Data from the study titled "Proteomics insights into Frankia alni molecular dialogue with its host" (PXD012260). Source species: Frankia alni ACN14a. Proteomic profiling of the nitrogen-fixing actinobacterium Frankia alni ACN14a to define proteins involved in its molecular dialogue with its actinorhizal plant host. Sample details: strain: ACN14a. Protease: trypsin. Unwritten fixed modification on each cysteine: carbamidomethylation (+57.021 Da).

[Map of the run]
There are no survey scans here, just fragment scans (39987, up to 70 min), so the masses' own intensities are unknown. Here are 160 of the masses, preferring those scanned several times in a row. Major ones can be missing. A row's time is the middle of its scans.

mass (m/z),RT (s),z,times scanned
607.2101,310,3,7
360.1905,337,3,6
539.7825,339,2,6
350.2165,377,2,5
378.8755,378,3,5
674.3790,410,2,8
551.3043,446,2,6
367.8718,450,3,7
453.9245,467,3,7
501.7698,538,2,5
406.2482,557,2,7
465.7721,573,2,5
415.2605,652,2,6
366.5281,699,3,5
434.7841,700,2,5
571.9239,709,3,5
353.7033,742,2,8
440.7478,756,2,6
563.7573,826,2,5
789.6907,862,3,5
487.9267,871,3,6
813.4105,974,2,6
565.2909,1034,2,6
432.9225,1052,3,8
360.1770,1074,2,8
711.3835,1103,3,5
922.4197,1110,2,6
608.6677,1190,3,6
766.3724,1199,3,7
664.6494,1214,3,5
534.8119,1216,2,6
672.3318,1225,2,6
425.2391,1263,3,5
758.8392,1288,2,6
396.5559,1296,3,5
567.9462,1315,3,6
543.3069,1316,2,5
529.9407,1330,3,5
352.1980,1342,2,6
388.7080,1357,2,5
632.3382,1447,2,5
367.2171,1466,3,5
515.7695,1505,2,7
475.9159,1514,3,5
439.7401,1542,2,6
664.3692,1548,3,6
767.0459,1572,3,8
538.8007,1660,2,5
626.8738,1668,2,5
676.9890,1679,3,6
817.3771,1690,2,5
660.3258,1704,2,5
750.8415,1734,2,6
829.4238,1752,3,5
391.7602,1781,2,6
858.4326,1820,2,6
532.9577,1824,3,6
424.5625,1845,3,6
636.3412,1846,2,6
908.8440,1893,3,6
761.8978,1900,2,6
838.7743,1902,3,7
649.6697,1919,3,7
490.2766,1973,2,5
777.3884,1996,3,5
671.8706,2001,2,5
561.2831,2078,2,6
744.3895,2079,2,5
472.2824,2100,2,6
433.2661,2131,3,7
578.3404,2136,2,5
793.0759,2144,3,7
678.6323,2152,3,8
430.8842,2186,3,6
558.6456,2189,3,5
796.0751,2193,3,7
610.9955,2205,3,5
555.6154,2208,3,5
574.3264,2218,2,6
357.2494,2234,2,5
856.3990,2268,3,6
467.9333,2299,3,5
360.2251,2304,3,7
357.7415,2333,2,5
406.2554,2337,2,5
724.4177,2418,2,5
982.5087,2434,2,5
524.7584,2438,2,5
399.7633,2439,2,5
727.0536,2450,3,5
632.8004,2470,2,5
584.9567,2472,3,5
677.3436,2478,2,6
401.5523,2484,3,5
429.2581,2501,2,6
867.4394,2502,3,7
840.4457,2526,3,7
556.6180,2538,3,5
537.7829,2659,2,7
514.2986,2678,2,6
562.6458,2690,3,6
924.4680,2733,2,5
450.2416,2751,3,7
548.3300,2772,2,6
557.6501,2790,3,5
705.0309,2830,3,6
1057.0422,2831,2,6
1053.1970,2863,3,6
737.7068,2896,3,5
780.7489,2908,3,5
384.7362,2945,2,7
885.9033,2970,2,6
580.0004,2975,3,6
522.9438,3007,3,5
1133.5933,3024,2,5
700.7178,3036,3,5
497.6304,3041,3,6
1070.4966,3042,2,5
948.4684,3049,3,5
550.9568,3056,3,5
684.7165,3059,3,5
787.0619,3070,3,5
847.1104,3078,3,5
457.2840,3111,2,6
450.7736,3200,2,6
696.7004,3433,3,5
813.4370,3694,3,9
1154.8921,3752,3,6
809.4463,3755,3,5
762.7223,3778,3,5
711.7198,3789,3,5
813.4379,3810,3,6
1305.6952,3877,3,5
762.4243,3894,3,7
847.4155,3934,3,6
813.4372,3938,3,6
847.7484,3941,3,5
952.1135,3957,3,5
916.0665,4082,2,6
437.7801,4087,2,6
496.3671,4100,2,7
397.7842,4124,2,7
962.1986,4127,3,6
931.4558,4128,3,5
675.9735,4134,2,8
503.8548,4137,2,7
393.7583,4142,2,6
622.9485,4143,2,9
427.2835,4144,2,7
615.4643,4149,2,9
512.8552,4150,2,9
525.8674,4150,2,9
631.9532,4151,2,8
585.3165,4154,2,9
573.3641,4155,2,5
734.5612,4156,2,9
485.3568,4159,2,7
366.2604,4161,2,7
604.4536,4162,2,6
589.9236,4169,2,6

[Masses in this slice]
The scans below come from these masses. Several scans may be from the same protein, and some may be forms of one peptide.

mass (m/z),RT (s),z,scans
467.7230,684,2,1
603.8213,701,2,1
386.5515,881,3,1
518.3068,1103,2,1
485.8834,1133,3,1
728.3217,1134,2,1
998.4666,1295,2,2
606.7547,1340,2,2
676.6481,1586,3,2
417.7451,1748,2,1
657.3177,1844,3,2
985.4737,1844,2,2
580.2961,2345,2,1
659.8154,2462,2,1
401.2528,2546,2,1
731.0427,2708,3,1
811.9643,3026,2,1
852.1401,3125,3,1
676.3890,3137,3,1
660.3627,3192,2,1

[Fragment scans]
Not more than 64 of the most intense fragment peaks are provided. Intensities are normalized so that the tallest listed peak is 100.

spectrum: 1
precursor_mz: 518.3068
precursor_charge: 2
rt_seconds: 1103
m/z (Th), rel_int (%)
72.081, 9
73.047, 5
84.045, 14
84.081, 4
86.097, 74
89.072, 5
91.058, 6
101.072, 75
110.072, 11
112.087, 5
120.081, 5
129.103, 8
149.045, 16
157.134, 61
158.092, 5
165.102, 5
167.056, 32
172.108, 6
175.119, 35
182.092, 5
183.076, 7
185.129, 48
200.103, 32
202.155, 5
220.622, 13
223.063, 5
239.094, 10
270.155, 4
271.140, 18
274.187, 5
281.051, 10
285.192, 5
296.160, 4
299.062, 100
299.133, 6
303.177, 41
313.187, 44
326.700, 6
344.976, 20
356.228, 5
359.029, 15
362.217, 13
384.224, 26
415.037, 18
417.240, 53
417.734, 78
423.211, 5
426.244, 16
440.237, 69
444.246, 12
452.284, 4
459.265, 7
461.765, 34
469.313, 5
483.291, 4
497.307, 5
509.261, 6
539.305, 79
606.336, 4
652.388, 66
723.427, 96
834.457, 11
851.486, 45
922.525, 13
What each peak is:
723.427	y(7)+
539.305	y(5)+
417.734	y(8)-NH3++
101.072	imm. Q
86.097	imm. L/I
440.237	y(4)+
652.388	y(6)+
157.134	a(2)+
185.129	b(2)+
851.486	y(8)+
313.187	b(3)+
303.177	y(3)+
175.119	y(1)+
461.765	y(9)++
200.103	int. AQ
384.224	b(4)+
271.140	int. AQA
426.244	y(8)++
84.045	imm. Q-NH3
362.217	y(7)++
922.525	y(9)+
834.457	y(8)-NH3+
110.072	imm. H
72.081	imm. V
172.108	int. AQ-CO
326.700	y(6)++
423.211	y(4)-NH3+
356.228	a(4)+
285.192	a(3)+
469.313	a(5)+
112.087	imm. R-NH3
497.307	b(5)+
158.092	y(1)-NH3+
270.155	y(5)++
296.160	b(3)-NH3+
Top hit: LAQALVHGAR, probability 0.99

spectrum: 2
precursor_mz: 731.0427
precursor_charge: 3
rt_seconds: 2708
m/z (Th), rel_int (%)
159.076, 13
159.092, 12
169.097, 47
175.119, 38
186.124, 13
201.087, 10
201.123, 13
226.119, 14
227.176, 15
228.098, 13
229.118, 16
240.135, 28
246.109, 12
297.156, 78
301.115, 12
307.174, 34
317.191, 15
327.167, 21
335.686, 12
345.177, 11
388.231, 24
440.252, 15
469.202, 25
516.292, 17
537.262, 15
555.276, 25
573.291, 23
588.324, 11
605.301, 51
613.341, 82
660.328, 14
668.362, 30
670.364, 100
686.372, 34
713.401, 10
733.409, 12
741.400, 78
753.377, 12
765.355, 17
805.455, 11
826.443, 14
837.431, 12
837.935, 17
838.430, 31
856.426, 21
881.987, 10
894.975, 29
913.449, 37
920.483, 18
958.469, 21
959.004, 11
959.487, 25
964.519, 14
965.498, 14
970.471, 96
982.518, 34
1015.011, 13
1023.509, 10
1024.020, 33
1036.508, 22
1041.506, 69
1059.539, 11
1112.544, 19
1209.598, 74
What each peak is:
670.364	y(8)+
970.471	y(12)+
613.341	y(7)+
741.400	y(9)+
297.156	int. PAQ
1209.598	y(15)+
1041.506	y(13)+
605.301	y(15)++
169.097	int. PA
175.119	y(1)+
913.449	y(11)+
982.518	b(10)+
686.372	b(7)+
307.174	y(7)++
668.362	b(7)-H2O+
240.135	int. PAA
469.202	int. PAAGGD
555.276	b(6)-H2O+
388.231	y(4)+
573.291	b(6)+
856.426	y(10)+
327.167	b(4)-H2O+
1112.544	y(14)+
516.292	y(6)+
229.118	int. LD
440.252	b(5)-H2O+
317.191	y(3)+
965.498	b(10)-NH3+
964.519	b(10)-H2O+
226.119	int. QP
660.328	y(16)-H2O++
159.076	b(2)+
228.098	b(3)-H2O+
201.123	int. LD-CO
301.115	int. AGGD
335.686	y(8)++
246.109	b(3)+
753.377	y(18)++
345.177	b(4)+
Top hit: TGSVLDLPAQPAAGGDAGPGAAAAR, probability 0.99

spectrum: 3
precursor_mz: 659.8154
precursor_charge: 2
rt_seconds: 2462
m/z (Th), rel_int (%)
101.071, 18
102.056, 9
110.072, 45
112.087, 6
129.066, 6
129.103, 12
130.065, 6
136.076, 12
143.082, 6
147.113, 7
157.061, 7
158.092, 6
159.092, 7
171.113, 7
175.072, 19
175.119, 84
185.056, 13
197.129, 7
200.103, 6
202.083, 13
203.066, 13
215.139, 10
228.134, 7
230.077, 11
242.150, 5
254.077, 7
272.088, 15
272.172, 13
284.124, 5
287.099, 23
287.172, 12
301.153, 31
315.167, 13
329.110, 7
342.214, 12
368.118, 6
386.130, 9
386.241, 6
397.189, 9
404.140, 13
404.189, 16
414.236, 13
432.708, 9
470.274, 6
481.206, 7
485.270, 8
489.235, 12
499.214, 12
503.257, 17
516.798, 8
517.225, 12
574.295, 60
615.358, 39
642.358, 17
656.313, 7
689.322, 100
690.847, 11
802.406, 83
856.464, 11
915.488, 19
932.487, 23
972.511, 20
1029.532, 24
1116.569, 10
What each peak is:
689.322	y(6)+
175.119	y(1)+
802.406	y(7)+
574.295	y(5)+
1029.532	y(10)+
972.511	y(9)+
915.488	y(8)+
175.072	a(2)+
503.257	y(4)+
404.189	y(3)+
272.088	b(3)-H2O+
203.066	b(2)+
315.167	int. SGGL
202.083	int. SGG
185.056	b(2)-H2O+
404.140	b(5)+
517.225	b(6)+
499.214	b(6)-H2O+
230.077	int. ND
1116.569	y(11)+
386.130	b(5)-H2O+
329.110	b(4)-H2O+
171.113	int. GL
228.134	int. GGL
158.092	y(1)-NH3+
112.087	imm. R-NH3
Top hit: DSSGGLIDAVNDR, probability 0.99

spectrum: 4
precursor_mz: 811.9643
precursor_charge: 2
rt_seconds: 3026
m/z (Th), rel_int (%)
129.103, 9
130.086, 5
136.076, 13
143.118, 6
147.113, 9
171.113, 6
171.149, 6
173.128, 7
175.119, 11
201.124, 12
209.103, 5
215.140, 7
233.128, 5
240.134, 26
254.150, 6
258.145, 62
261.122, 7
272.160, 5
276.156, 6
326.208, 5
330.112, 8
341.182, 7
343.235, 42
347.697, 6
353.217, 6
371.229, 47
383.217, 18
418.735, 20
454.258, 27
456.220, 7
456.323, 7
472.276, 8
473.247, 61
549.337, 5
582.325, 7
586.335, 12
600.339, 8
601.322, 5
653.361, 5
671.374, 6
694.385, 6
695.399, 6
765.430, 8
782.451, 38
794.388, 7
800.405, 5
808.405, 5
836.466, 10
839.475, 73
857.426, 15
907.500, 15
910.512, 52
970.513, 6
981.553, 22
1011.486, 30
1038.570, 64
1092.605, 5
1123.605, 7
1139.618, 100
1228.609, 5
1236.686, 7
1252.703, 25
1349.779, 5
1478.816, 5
What each peak is:
1139.618	y(13)+
839.475	y(9)+
1038.570	y(12)+
258.145	b(3)+
473.247	y(5)+
910.512	y(10)+
371.229	b(4)+
343.235	a(4)+
782.451	y(8)+
240.134	b(3)-H2O+
1252.703	y(14)+
981.553	y(11)+
201.124	b(2)+
586.335	y(6)+
175.119	y(1)+
765.430	y(8)-NH3+
215.140	int. IT
456.220	y(5)-NH3+
173.128	a(2)+
254.150	int. GPV
353.217	b(4)-H2O+
143.118	int. GL-CO
171.113	int. GL
272.160	int. ITG
Top hit: ISGLITGAAGPVLPGGSR, probability 0.99

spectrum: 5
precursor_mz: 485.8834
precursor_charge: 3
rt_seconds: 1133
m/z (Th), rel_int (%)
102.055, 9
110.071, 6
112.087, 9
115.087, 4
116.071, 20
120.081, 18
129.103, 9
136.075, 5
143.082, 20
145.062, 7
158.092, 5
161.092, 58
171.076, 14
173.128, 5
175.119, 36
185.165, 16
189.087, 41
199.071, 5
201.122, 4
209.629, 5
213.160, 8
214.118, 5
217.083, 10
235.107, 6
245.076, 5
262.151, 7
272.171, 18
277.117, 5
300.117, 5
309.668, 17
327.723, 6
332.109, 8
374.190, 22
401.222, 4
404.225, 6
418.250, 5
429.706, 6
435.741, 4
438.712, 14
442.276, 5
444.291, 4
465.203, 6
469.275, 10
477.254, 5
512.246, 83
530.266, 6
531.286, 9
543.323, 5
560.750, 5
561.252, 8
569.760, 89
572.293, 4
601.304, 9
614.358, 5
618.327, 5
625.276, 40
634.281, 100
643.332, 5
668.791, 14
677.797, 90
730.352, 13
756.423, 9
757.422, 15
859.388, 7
What each peak is:
634.281	y(10)++
677.797	y(11)++
569.760	y(9)++
512.246	y(8)++
161.092	a(2)+
189.087	b(2)+
625.276	y(10)-H2O++
175.119	y(1)+
374.190	y(6)++
120.081	imm. F
309.668	y(5)++
438.712	y(7)++
171.076	b(2)-H2O+
668.791	y(11)-H2O++
730.352	y(6)-NH3+
217.083	int. SE
601.304	y(5)-NH3+
102.055	imm. E
112.087	imm. R-NH3
561.252	y(9)-NH3++
332.109	int. SED
262.151	y(2)+
859.388	y(7)-NH3+
429.706	y(7)-H2O++
530.266	y(4)-NH3+
199.071	int. SE-H2O
300.117	b(3)-H2O+
618.327	y(5)+
245.076	int. ED
209.629	y(3)++
277.117	int. FE
158.092	y(1)-NH3+
418.250	y(3)+
560.750	y(9)-H2O++
401.222	y(3)-NH3+
Top hit: TSEDFEEAERSR, probability 0.99

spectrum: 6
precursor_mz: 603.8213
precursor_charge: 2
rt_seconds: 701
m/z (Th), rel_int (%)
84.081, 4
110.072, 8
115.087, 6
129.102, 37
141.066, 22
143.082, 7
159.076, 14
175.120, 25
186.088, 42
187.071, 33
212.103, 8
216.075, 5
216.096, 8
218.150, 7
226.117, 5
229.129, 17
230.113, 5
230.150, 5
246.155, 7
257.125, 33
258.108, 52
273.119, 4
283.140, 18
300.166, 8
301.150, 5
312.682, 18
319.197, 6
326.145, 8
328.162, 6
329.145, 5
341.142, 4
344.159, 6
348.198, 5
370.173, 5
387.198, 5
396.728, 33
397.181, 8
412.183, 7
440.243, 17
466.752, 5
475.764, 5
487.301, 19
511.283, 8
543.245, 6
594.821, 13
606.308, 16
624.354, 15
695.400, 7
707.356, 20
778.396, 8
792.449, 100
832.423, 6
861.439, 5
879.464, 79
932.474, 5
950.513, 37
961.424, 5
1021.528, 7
What each peak is:
792.449	y(8)+
186.088	b(3)+
950.513	y(10)+
257.125	b(4)+
396.728	y(8)++
175.120	y(1)+
141.066	int. AS-H2O
487.301	y(5)+
229.129	a(4)+
440.243	y(9)++
624.354	y(6)+
159.076	int. AS
594.821	parent-H2O++
110.072	imm. H
397.181	b(6)-H2O+
212.103	int. AAS-H2O
300.166	a(5)+
511.283	y(11)++
695.400	y(7)+
143.082	int. AA
328.162	b(5)+
115.087	int. AA-CO
230.113	int. AAS
301.150	int. AAAS
466.752	y(10)-H2O++
475.764	y(10)++
348.198	y(7)++
Top hit: GGAAASPAHGAAIR, probability 0.99
Looks chimeric with: ADAATATGTETKA, charge 2, m/z 604.29; its peaks: b(2)+ 187.071, y(2)+ 218.150, b(3)+ 258.108, y(3)+ 319.197, b(4)+ 329.145, y(6)+ 606.308, y(7)+ 707.356, y(8)+ 778.396

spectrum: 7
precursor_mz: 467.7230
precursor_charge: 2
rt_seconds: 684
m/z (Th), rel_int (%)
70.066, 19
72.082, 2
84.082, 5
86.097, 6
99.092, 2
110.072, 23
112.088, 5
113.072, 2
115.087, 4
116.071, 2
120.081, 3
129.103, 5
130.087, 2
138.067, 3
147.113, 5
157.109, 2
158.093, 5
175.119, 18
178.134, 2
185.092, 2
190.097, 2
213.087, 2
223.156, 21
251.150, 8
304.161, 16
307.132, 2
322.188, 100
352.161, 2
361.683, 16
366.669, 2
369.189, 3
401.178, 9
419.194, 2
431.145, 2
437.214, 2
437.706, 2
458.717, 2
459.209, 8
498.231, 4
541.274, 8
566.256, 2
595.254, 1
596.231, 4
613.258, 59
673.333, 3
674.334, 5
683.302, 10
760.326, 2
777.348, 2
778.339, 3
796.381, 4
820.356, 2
What each peak is:
322.188	y(2)+
613.258	b(5)+
70.066	imm. P
175.119	y(1)+
361.683	y(5)++
401.178	int. DRE
459.209	parent-NH3++
112.088	imm. R-NH3
158.093	y(1)-NH3+
596.231	b(5)-NH3+
498.231	b(4)+
120.081	imm. F
369.189	b(3)+
820.356	y(6)-NH3+
419.194	y(6)++
213.087	b(2)+
458.717	parent-H2O++
437.214	y(3)+
566.256	y(4)+
760.326	b(6)+
307.132	b(5)++
185.092	a(2)+
352.161	b(3)-NH3+
157.109	y(1)-H2O+
Top hit: PDREDFR, probability 0.99

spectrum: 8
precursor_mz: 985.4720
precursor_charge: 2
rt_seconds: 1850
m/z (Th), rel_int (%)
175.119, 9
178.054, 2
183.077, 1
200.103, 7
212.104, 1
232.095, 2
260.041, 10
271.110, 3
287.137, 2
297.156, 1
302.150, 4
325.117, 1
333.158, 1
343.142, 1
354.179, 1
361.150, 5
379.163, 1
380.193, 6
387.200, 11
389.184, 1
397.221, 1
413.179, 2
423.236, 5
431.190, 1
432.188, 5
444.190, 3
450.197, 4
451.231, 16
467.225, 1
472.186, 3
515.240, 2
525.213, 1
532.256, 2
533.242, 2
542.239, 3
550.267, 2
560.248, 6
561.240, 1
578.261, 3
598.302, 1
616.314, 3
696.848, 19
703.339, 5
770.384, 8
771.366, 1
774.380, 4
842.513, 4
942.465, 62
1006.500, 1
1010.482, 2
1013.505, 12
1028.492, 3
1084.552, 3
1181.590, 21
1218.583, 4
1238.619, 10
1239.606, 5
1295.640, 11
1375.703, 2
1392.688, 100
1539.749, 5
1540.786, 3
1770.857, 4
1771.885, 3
What each peak is:
1392.688	y(15)+
942.465	y(9)+
1181.590	y(12)+
696.848	y(15)++
451.231	int. PGGPAA
1013.505	y(10)+
387.200	y(3)+
1295.640	y(14)+
1238.619	y(13)+
175.119	y(1)+
770.384	y(16)++
200.103	b(2)+
380.193	int. PGGPA
560.248	b(6)-H2O+
1539.749	y(16)+
703.339	y(6)+
302.150	int. FPG
774.380	y(7)+
1770.857	y(19)+
578.261	b(6)+
1028.492	b(12)+
1084.552	y(11)+
616.314	y(5)+
550.267	a(6)+
232.095	int. SGS
1010.482	b(12)-H2O+
413.179	b(5)-H2O+
287.137	b(3)+
598.302	y(5)-H2O+
183.077	b(2)-NH3+
431.190	b(5)+
212.104	int. PGG
561.240	b(6)-NH3+
389.184	int. GSFP
379.163	int. SGSF
297.156	int. GPAA
Top hit: AQSGSFPGGPAAPAASTQPDR, probability 0.99

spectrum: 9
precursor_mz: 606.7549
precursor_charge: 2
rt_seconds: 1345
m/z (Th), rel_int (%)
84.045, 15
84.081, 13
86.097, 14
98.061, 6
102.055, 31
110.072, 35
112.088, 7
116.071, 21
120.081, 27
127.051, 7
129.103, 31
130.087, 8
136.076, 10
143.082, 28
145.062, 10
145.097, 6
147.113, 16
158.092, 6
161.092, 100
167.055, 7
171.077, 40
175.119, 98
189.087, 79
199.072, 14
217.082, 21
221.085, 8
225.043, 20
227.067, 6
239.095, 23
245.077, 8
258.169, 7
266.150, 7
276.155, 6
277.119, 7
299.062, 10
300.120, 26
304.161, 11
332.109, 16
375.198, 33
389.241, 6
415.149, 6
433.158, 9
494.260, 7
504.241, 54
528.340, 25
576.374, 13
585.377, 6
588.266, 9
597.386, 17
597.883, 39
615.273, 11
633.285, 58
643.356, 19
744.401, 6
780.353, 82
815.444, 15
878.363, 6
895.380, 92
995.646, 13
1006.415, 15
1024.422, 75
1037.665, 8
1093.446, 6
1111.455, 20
Relative to scan 5, the neutral mass is about 243.13 Da lighter. The peaks in common include scan 5's b(2)+ and y(1)+. Moved by the same mass: that scan's y(5)+ to 375.198 (y(3)+ here).
What each peak is:
161.092	a(2)+
175.119	y(1)+
895.380	y(7)+
780.353	y(6)+
189.087	b(2)+
1024.422	y(8)+
633.285	y(5)+
504.241	y(4)+
171.077	b(2)-H2O+
375.198	y(3)+
102.055	imm. E
120.081	imm. F
300.120	b(3)-H2O+
217.082	int. SE
1111.455	y(9)+
332.109	int. SED
1006.415	y(8)-H2O+
84.045	imm. E-H2O
199.072	int. SE-H2O
304.161	y(2)+
615.273	y(5)-H2O+
433.158	b(4)+
245.077	int. ED
112.088	imm. R-NH3
277.119	int. FE
227.067	int. ED-H2O
158.092	y(1)-NH3+
415.149	b(4)-H2O+
1093.446	y(9)-H2O+
Top hit: TSEDFEEAER, probability 0.99

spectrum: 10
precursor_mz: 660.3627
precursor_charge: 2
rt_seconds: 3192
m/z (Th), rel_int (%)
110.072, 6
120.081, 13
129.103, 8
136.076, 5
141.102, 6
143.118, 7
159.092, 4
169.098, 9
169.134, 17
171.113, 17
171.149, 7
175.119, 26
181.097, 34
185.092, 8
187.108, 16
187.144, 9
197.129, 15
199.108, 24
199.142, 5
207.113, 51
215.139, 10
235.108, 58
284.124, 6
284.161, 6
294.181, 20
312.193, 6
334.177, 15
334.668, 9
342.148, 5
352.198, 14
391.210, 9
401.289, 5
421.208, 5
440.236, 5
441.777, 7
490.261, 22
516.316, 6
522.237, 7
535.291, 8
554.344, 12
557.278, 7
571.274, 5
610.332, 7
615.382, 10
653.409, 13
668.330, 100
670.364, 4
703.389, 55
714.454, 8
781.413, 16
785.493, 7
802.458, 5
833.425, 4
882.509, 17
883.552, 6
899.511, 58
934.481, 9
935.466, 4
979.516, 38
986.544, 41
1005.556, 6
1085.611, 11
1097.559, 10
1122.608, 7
What each peak is:
899.511	y(8)+
235.108	b(2)+
703.389	y(6)+
207.113	a(2)+
986.544	y(9)+
175.119	y(1)+
294.181	int. PVP
334.177	b(3)+
352.198	y(6)++
120.081	imm. F
1085.611	y(10)+
284.161	int. VSP
421.208	b(4)+
802.458	y(7)+
Top hit: SFVSPVPFQVGR, probability 0.90

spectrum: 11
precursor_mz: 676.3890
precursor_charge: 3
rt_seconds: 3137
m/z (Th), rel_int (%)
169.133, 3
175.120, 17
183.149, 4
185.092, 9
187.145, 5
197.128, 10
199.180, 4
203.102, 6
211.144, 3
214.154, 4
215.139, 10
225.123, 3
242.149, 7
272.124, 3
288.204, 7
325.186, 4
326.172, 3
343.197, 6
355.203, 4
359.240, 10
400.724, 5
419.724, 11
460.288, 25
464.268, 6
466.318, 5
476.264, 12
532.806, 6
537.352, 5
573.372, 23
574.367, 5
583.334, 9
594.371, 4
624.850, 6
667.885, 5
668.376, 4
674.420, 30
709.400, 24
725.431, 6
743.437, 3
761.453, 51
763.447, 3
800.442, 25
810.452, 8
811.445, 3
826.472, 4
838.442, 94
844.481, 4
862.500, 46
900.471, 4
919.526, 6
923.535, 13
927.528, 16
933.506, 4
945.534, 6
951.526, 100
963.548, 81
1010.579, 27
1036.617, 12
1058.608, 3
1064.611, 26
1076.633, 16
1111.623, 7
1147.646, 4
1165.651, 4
What each peak is:
951.526	b(9)+
838.442	b(8)+
963.548	y(9)+
761.453	y(7)+
862.500	y(8)+
674.420	y(6)+
1064.611	b(10)+
460.288	y(4)+
709.400	b(7)+
573.372	y(5)+
175.120	y(1)+
1076.633	y(10)+
923.535	a(9)+
1036.617	a(10)+
476.264	b(9)++
419.724	b(8)++
359.240	y(3)+
215.139	int. IT
197.128	int. PV
583.334	b(11)++
185.092	int. TT-H2O
810.452	a(8)+
288.204	y(2)+
242.149	int. LAG
203.102	int. TT
624.850	b(12)-H2O++
945.534	y(9)-H2O+
532.806	b(10)++
537.352	b(5)+
187.145	int. IT-CO
466.318	b(4)+
1165.651	b(11)+
1147.646	b(11)-H2O+
594.371	b(6)+
355.203	b(7)++
169.133	int. PV-CO
743.437	y(7)-H2O+
Top hit: RPVLAGDELITTSTLTAIR, probability 0.99

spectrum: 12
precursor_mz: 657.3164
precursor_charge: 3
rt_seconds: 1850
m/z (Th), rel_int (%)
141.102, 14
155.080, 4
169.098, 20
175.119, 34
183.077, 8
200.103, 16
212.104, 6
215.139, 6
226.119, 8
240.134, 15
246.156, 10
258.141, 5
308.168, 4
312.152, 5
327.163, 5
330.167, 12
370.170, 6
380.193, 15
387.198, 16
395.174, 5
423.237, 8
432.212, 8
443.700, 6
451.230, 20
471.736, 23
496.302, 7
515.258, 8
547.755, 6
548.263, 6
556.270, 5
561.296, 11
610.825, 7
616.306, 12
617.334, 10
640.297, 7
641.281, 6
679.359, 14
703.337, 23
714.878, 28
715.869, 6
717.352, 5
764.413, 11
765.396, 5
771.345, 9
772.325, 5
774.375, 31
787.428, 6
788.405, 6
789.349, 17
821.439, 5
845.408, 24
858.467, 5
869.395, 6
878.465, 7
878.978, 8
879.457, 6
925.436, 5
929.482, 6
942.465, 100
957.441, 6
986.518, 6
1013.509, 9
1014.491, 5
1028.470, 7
Same neutral mass as scan 8, at another charge and at about the same time. Shared peaks include that scan's b(12)+, y(1)+, y(3)+, y(5)+, y(6)+, y(7)+, y(9)+ and y(10)+.
What each peak is:
942.465	y(9)+
175.119	y(1)+
774.375	y(7)+
845.408	y(8)+
703.337	y(6)+
471.736	y(9)++
451.230	int. PGGPAA
169.098	int. PA
789.349	b(9)+
387.198	y(3)+
200.103	b(2)+
240.134	int. PAA
380.193	int. PGGPA
141.102	int. PA-CO
616.306	y(5)+
771.345	b(9)-H2O+
1013.509	y(10)+
183.077	b(2)-NH3+
515.258	y(4)+
226.119	int. QP
1028.470	b(12)+
957.441	b(11)+
370.170	y(3)-NH3+
212.104	int. PGG
772.325	b(9)-NH3+
925.436	y(9)-NH3+
556.270	int. PAASTQ
155.080	int. PG
Top hit: AQSGSFPGGPAAPAASTQPDR, probability 0.99

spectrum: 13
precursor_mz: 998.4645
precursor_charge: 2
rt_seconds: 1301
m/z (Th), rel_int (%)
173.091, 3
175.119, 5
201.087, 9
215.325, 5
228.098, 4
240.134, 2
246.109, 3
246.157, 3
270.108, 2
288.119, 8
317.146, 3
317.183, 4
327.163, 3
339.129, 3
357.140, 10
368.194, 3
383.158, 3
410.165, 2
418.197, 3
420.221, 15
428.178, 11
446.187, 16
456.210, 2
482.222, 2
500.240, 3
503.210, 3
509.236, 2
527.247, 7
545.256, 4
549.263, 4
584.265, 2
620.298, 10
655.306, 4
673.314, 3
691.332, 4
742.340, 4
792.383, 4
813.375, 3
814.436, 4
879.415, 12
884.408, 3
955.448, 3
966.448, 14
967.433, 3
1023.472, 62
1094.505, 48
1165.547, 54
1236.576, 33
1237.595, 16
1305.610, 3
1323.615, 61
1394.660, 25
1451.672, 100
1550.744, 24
What each peak is:
1451.672	y(17)+
1023.472	y(11)+
1323.615	y(15)+
1165.547	y(13)+
1094.505	y(12)+
1236.576	y(14)+
1394.660	y(16)+
1550.744	y(18)+
446.187	b(5)+
420.221	y(4)+
966.448	y(10)+
879.415	y(9)+
428.178	b(5)-H2O+
357.140	b(4)-H2O+
620.298	y(6)+
201.087	b(2)+
288.119	b(3)+
527.247	b(6)-H2O+
175.119	y(1)+
691.332	y(7)+
655.306	b(8)-H2O+
549.263	y(5)+
545.256	b(6)+
228.098	int. SSA-H2O
742.340	b(9)-H2O+
792.383	y(8)+
884.408	b(11)-H2O+
813.375	b(10)-H2O+
246.109	int. SSA
673.314	b(8)+
246.157	y(2)+
955.448	b(12)-H2O+
418.197	a(5)+
173.091	a(2)+
270.108	b(3)-H2O+
584.265	b(7)-H2O+
Top hit: AESSAVGASAAAGSSTAAESSAR, probability 0.99

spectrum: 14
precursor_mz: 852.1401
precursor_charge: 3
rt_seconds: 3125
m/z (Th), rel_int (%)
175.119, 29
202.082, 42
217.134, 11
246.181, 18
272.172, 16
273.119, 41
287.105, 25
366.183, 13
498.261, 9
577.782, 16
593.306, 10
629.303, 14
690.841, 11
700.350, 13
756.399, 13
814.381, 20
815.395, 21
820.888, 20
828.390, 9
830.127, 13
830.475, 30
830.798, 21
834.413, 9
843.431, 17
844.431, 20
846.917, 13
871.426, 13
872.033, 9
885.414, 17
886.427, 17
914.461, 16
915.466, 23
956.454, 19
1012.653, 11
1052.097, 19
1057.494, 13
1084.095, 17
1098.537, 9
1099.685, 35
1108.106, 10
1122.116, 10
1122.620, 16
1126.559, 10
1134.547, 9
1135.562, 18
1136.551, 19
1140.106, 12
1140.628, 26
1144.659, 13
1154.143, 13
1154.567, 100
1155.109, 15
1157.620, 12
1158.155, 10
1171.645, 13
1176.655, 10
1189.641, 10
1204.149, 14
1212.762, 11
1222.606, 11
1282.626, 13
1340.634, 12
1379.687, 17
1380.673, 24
What each peak is: nothing assigned
Top hit: unknown

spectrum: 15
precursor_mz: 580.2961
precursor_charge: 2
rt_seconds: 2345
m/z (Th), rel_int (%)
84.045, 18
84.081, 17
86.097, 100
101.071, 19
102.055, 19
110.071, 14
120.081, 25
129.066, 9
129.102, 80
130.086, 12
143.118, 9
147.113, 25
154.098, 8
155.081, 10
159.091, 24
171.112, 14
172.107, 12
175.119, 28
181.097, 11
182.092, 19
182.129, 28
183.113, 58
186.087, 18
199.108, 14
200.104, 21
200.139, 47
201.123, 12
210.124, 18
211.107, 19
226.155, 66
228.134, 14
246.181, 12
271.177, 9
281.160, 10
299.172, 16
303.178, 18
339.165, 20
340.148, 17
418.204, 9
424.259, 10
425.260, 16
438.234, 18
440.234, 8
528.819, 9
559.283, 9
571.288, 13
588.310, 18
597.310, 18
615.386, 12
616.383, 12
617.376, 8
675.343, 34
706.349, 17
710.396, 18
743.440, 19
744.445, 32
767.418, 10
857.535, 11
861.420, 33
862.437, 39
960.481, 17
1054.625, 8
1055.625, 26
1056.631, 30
What each peak is:
86.097	imm. L/I
675.343	y(7)+
861.420	y(8)+
175.119	y(1)+
159.091	imm. W
200.104	b(2)+
101.071	a(1)+
182.092	b(2)-H2O+
588.310	y(6)+
84.045	imm. Q-NH3
303.178	y(3)+
960.481	y(9)+
299.172	b(3)+
571.288	parent-H2O++
172.107	a(2)+
281.160	b(3)-H2O+
271.177	a(3)+
418.204	y(4)+
Top hit: QAVWSGIDAGR, probability 0.99
Looks chimeric with: GGAIGVFPEGTR, charge 2, m/z 580.81; its peaks: b(3)+ 186.087, y(5)+ 559.283, y(6)+ 706.349, y(8)+ 862.437

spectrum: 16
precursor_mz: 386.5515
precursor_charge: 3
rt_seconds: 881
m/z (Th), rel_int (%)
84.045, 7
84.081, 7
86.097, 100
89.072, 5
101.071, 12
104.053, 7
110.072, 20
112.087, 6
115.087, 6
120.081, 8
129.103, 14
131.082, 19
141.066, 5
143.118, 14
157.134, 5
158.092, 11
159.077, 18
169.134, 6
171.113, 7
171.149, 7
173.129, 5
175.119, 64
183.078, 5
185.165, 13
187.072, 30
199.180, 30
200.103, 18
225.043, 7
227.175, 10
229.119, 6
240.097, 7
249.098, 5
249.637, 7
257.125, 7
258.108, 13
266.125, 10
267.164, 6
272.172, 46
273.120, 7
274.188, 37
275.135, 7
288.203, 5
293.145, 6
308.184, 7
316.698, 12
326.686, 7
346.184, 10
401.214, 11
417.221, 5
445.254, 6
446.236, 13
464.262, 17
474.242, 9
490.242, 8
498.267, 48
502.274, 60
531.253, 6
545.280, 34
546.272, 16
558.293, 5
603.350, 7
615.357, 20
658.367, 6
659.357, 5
What each peak is:
175.119	y(1)+
498.267	y(4)+
110.072	imm. H
464.262	b(4)+
101.071	imm. Q
158.092	y(1)-NH3+
401.214	y(3)+
249.637	y(4)++
84.045	imm. E-H2O
171.149	a(2)+
112.087	imm. R-NH3
Top hit: VVHQPVPPER, probability 0.90

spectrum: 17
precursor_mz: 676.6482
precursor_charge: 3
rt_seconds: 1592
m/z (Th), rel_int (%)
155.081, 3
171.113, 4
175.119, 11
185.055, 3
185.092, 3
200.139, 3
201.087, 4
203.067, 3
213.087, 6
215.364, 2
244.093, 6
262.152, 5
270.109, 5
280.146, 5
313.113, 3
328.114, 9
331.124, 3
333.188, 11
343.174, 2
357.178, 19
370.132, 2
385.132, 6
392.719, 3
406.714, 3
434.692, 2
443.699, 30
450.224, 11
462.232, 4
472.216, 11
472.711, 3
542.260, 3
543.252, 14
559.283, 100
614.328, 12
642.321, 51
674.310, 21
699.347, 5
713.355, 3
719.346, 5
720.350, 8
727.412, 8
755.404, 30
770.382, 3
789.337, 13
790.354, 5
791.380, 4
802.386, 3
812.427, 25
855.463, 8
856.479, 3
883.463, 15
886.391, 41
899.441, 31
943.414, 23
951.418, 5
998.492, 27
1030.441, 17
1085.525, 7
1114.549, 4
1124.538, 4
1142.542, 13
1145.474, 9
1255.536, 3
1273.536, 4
What each peak is:
559.283	y(5)+
642.321	b(6)+
886.391	y(8)+
755.404	b(7)+
443.699	y(8)++
998.492	b(10)+
812.427	b(8)+
943.414	y(9)+
674.310	y(6)+
357.178	int. LGAD
1030.441	y(10)+
883.463	b(9)+
543.252	b(5)+
1142.542	b(12)+
789.337	y(7)+
614.328	a(6)+
472.216	b(4)+
333.188	y(3)+
175.119	y(1)+
328.114	int. PDD
1145.474	y(11)+
727.412	a(7)+
855.463	a(9)+
1085.525	b(11)+
244.093	int. GAD
213.087	int. PD
385.132	int. GPDD
280.146	y(5)++
262.152	y(2)+
270.109	int. GPD
1273.536	y(13)+
171.113	int. AV
1114.549	a(12)+
462.232	y(4)+
1124.538	b(12)-H2O+
201.087	int. EA
406.714	b(8)++
203.067	int. DS
331.124	int. GADS
155.081	int. GP
542.260	y(5)-NH3+
185.092	int. PD-CO
185.055	int. DS-H2O
434.692	y(8)-H2O++
343.174	b(3)+
Top hit: ARDEAVLGADSGPDDPEASR, probability 0.99

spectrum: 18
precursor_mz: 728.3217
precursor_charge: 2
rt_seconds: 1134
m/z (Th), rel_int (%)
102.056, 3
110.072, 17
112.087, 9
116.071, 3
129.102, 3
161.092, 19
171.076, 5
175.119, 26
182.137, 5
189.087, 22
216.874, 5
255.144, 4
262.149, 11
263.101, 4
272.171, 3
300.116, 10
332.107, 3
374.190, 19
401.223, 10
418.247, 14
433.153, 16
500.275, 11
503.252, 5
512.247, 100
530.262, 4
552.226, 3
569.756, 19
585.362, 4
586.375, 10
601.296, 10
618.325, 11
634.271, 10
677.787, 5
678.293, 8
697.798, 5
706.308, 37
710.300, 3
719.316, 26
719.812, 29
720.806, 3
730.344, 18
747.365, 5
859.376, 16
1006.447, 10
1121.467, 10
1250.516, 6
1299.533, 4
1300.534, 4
Same neutral mass as scan 5, at another charge and at about the same time. Shared peaks include scan 5's y(2)+, y(3)+, y(5)+, y(6)++, y(8)++, y(9)++, y(10)++ and y(11)++.
What each peak is:
512.247	y(8)++
719.812	parent-NH3++
719.316	parent-H2O++
175.119	y(1)+
189.087	b(2)+
374.190	y(6)++
569.756	y(9)++
161.092	a(2)+
730.344	y(6)-NH3+
859.376	y(7)-NH3+
433.153	b(4)+
418.247	y(3)+
262.149	y(2)+
618.325	y(5)+
634.271	y(10)++
1121.467	y(9)-NH3+
300.116	b(3)-H2O+
601.296	y(5)-NH3+
1006.447	y(8)-NH3+
401.223	y(3)-NH3+
112.087	imm. R-NH3
1250.516	y(10)-NH3+
171.076	b(2)-H2O+
747.365	y(6)+
677.787	y(11)++
530.262	y(4)-NH3+
263.101	int. DF
332.107	int. SED
Top hit: TSEDFEEAERSR, probability 0.99

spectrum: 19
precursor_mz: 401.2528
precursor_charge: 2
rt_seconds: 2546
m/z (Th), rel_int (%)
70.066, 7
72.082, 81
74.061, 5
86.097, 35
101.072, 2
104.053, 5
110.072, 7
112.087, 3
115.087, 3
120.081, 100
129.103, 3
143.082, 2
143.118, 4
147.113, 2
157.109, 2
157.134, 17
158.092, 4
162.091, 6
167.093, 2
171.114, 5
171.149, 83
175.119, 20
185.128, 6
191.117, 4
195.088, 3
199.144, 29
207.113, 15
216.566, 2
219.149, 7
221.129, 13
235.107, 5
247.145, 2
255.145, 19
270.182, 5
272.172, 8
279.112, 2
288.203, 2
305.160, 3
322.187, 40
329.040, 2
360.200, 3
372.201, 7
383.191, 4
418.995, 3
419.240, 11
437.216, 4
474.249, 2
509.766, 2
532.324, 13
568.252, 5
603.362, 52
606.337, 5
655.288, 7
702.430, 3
What each peak is:
120.081	imm. F
171.149	a(2)+
72.082	imm. V
603.362	y(5)+
86.097	imm. L/I
199.144	b(2)+
175.119	y(1)+
255.145	y(2)-NH3+
157.134	int. AL-CO
532.324	y(4)+
419.240	y(3)+
272.172	y(2)+
70.066	imm. P
185.128	int. AL
171.114	int. VA
270.182	b(3)+
158.092	y(1)-NH3+
143.118	int. VA-CO
702.430	y(6)+
112.087	imm. R-NH3
157.109	y(1)-H2O+
Top hit: VVALFPR, probability 0.99

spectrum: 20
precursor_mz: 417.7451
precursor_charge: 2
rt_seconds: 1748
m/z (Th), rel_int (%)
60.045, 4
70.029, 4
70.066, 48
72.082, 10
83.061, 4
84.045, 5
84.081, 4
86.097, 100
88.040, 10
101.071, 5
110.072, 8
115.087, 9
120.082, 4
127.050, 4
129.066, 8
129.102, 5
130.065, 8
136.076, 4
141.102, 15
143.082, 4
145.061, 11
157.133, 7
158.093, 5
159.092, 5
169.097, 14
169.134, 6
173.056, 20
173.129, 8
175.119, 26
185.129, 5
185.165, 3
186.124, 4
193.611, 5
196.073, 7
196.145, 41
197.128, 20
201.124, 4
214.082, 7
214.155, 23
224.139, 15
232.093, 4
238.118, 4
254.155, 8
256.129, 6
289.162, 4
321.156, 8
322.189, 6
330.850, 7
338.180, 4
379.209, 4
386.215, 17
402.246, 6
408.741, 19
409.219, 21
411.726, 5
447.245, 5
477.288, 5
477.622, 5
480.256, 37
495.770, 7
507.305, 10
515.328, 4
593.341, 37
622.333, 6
What each peak is:
86.097	imm. L/I
480.256	y(4)+
593.341	y(5)+
175.119	y(1)+
214.155	a(2)+
409.219	y(3)+
408.741	parent-H2O++
224.139	b(2)-H2O+
115.087	int. AA-CO
321.156	y(2)-NH3+
157.133	int. LA-CO
158.093	y(1)-NH3+
185.129	int. LA
84.045	imm. Q-NH3
101.071	a(1)+
338.180	y(2)+
136.076	imm. Y
143.082	int. AA
Top hit: QILAAYR, probability 0.99

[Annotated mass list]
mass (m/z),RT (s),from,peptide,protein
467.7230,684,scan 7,PDREDFR,Uncharacterized protein (Q0RB23)
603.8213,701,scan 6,GGAAASPAHGAAIR,braG
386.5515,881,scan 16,VVHQPVPPER,gshA
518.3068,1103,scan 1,LAQALVHGAR,thrC
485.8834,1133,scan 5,TSEDFEEAERSR,Uncharacterized protein (Q0RB23)
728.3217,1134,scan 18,TSEDFEEAERSR,Uncharacterized protein (Q0RB23)
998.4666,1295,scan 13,AESSAVGASAAAGSSTAAESSAR,thrC
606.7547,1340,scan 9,TSEDFEEAER,Uncharacterized protein (Q0RB23)
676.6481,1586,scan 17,ARDEAVLGADSGPDDPEASR,Uncharacterized protein (Q0RB23)
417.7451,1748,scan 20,QILAAYR,thrC
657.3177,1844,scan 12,AQSGSFPGGPAAPAASTQPDR,thrC
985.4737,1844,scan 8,AQSGSFPGGPAAPAASTQPDR,thrC
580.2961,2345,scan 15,QAVWSGIDAGR,gshA
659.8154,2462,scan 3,DSSGGLIDAVNDR,thrC
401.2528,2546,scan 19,VVALFPR,braG
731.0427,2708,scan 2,TGSVLDLPAQPAAGGDAGPGAAAAR,gshA
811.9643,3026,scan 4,ISGLITGAAGPVLPGGSR,gshA
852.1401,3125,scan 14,unassigned,-
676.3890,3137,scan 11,RPVLAGDELITTSTLTAIR,FAS1-like dehydratase domain-containing protein (Q0RRU0)
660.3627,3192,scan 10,SFVSPVPFQVGR,FAS1-like dehydratase domain-containing protein (Q0RRU0)

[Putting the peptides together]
- Scans 1, 3, 8, 12, 13 and 20: 5 peptides of Threonine synthase (thrC, Q0RD96). These scans cover residues 9-52, 170-179 and 309-328 of its 405 residues.
- Scans 2, 4, 15 and 16: 4 peptides of Glutamate--cysteine ligase EgtA (gshA, Q0RAS7). These scans cover residues 111-120, 128-145 and 282-317 of its 523 residues.
- Scans 5, 7, 9, 17 and 18: 4 peptides of Uncharacterized protein (FRAAL6742, Q0RB23). These scans cover residues 10-48 of its 81 residues.
- Scans 6 and 19: 2 peptides of High-affinity branched-chain amino acid transport protein (ABC superfamily, atp_bind) (braG, Q0RSQ8). These scans cover residues 116-122 and 250-263 of its 267 residues.
- Scans 10 and 11: 2 peptides of FAS1-like dehydratase domain-containing protein (FRAAL1060, Q0RRU0). These scans cover residues 4-15 and 88-106 of its 145 residues.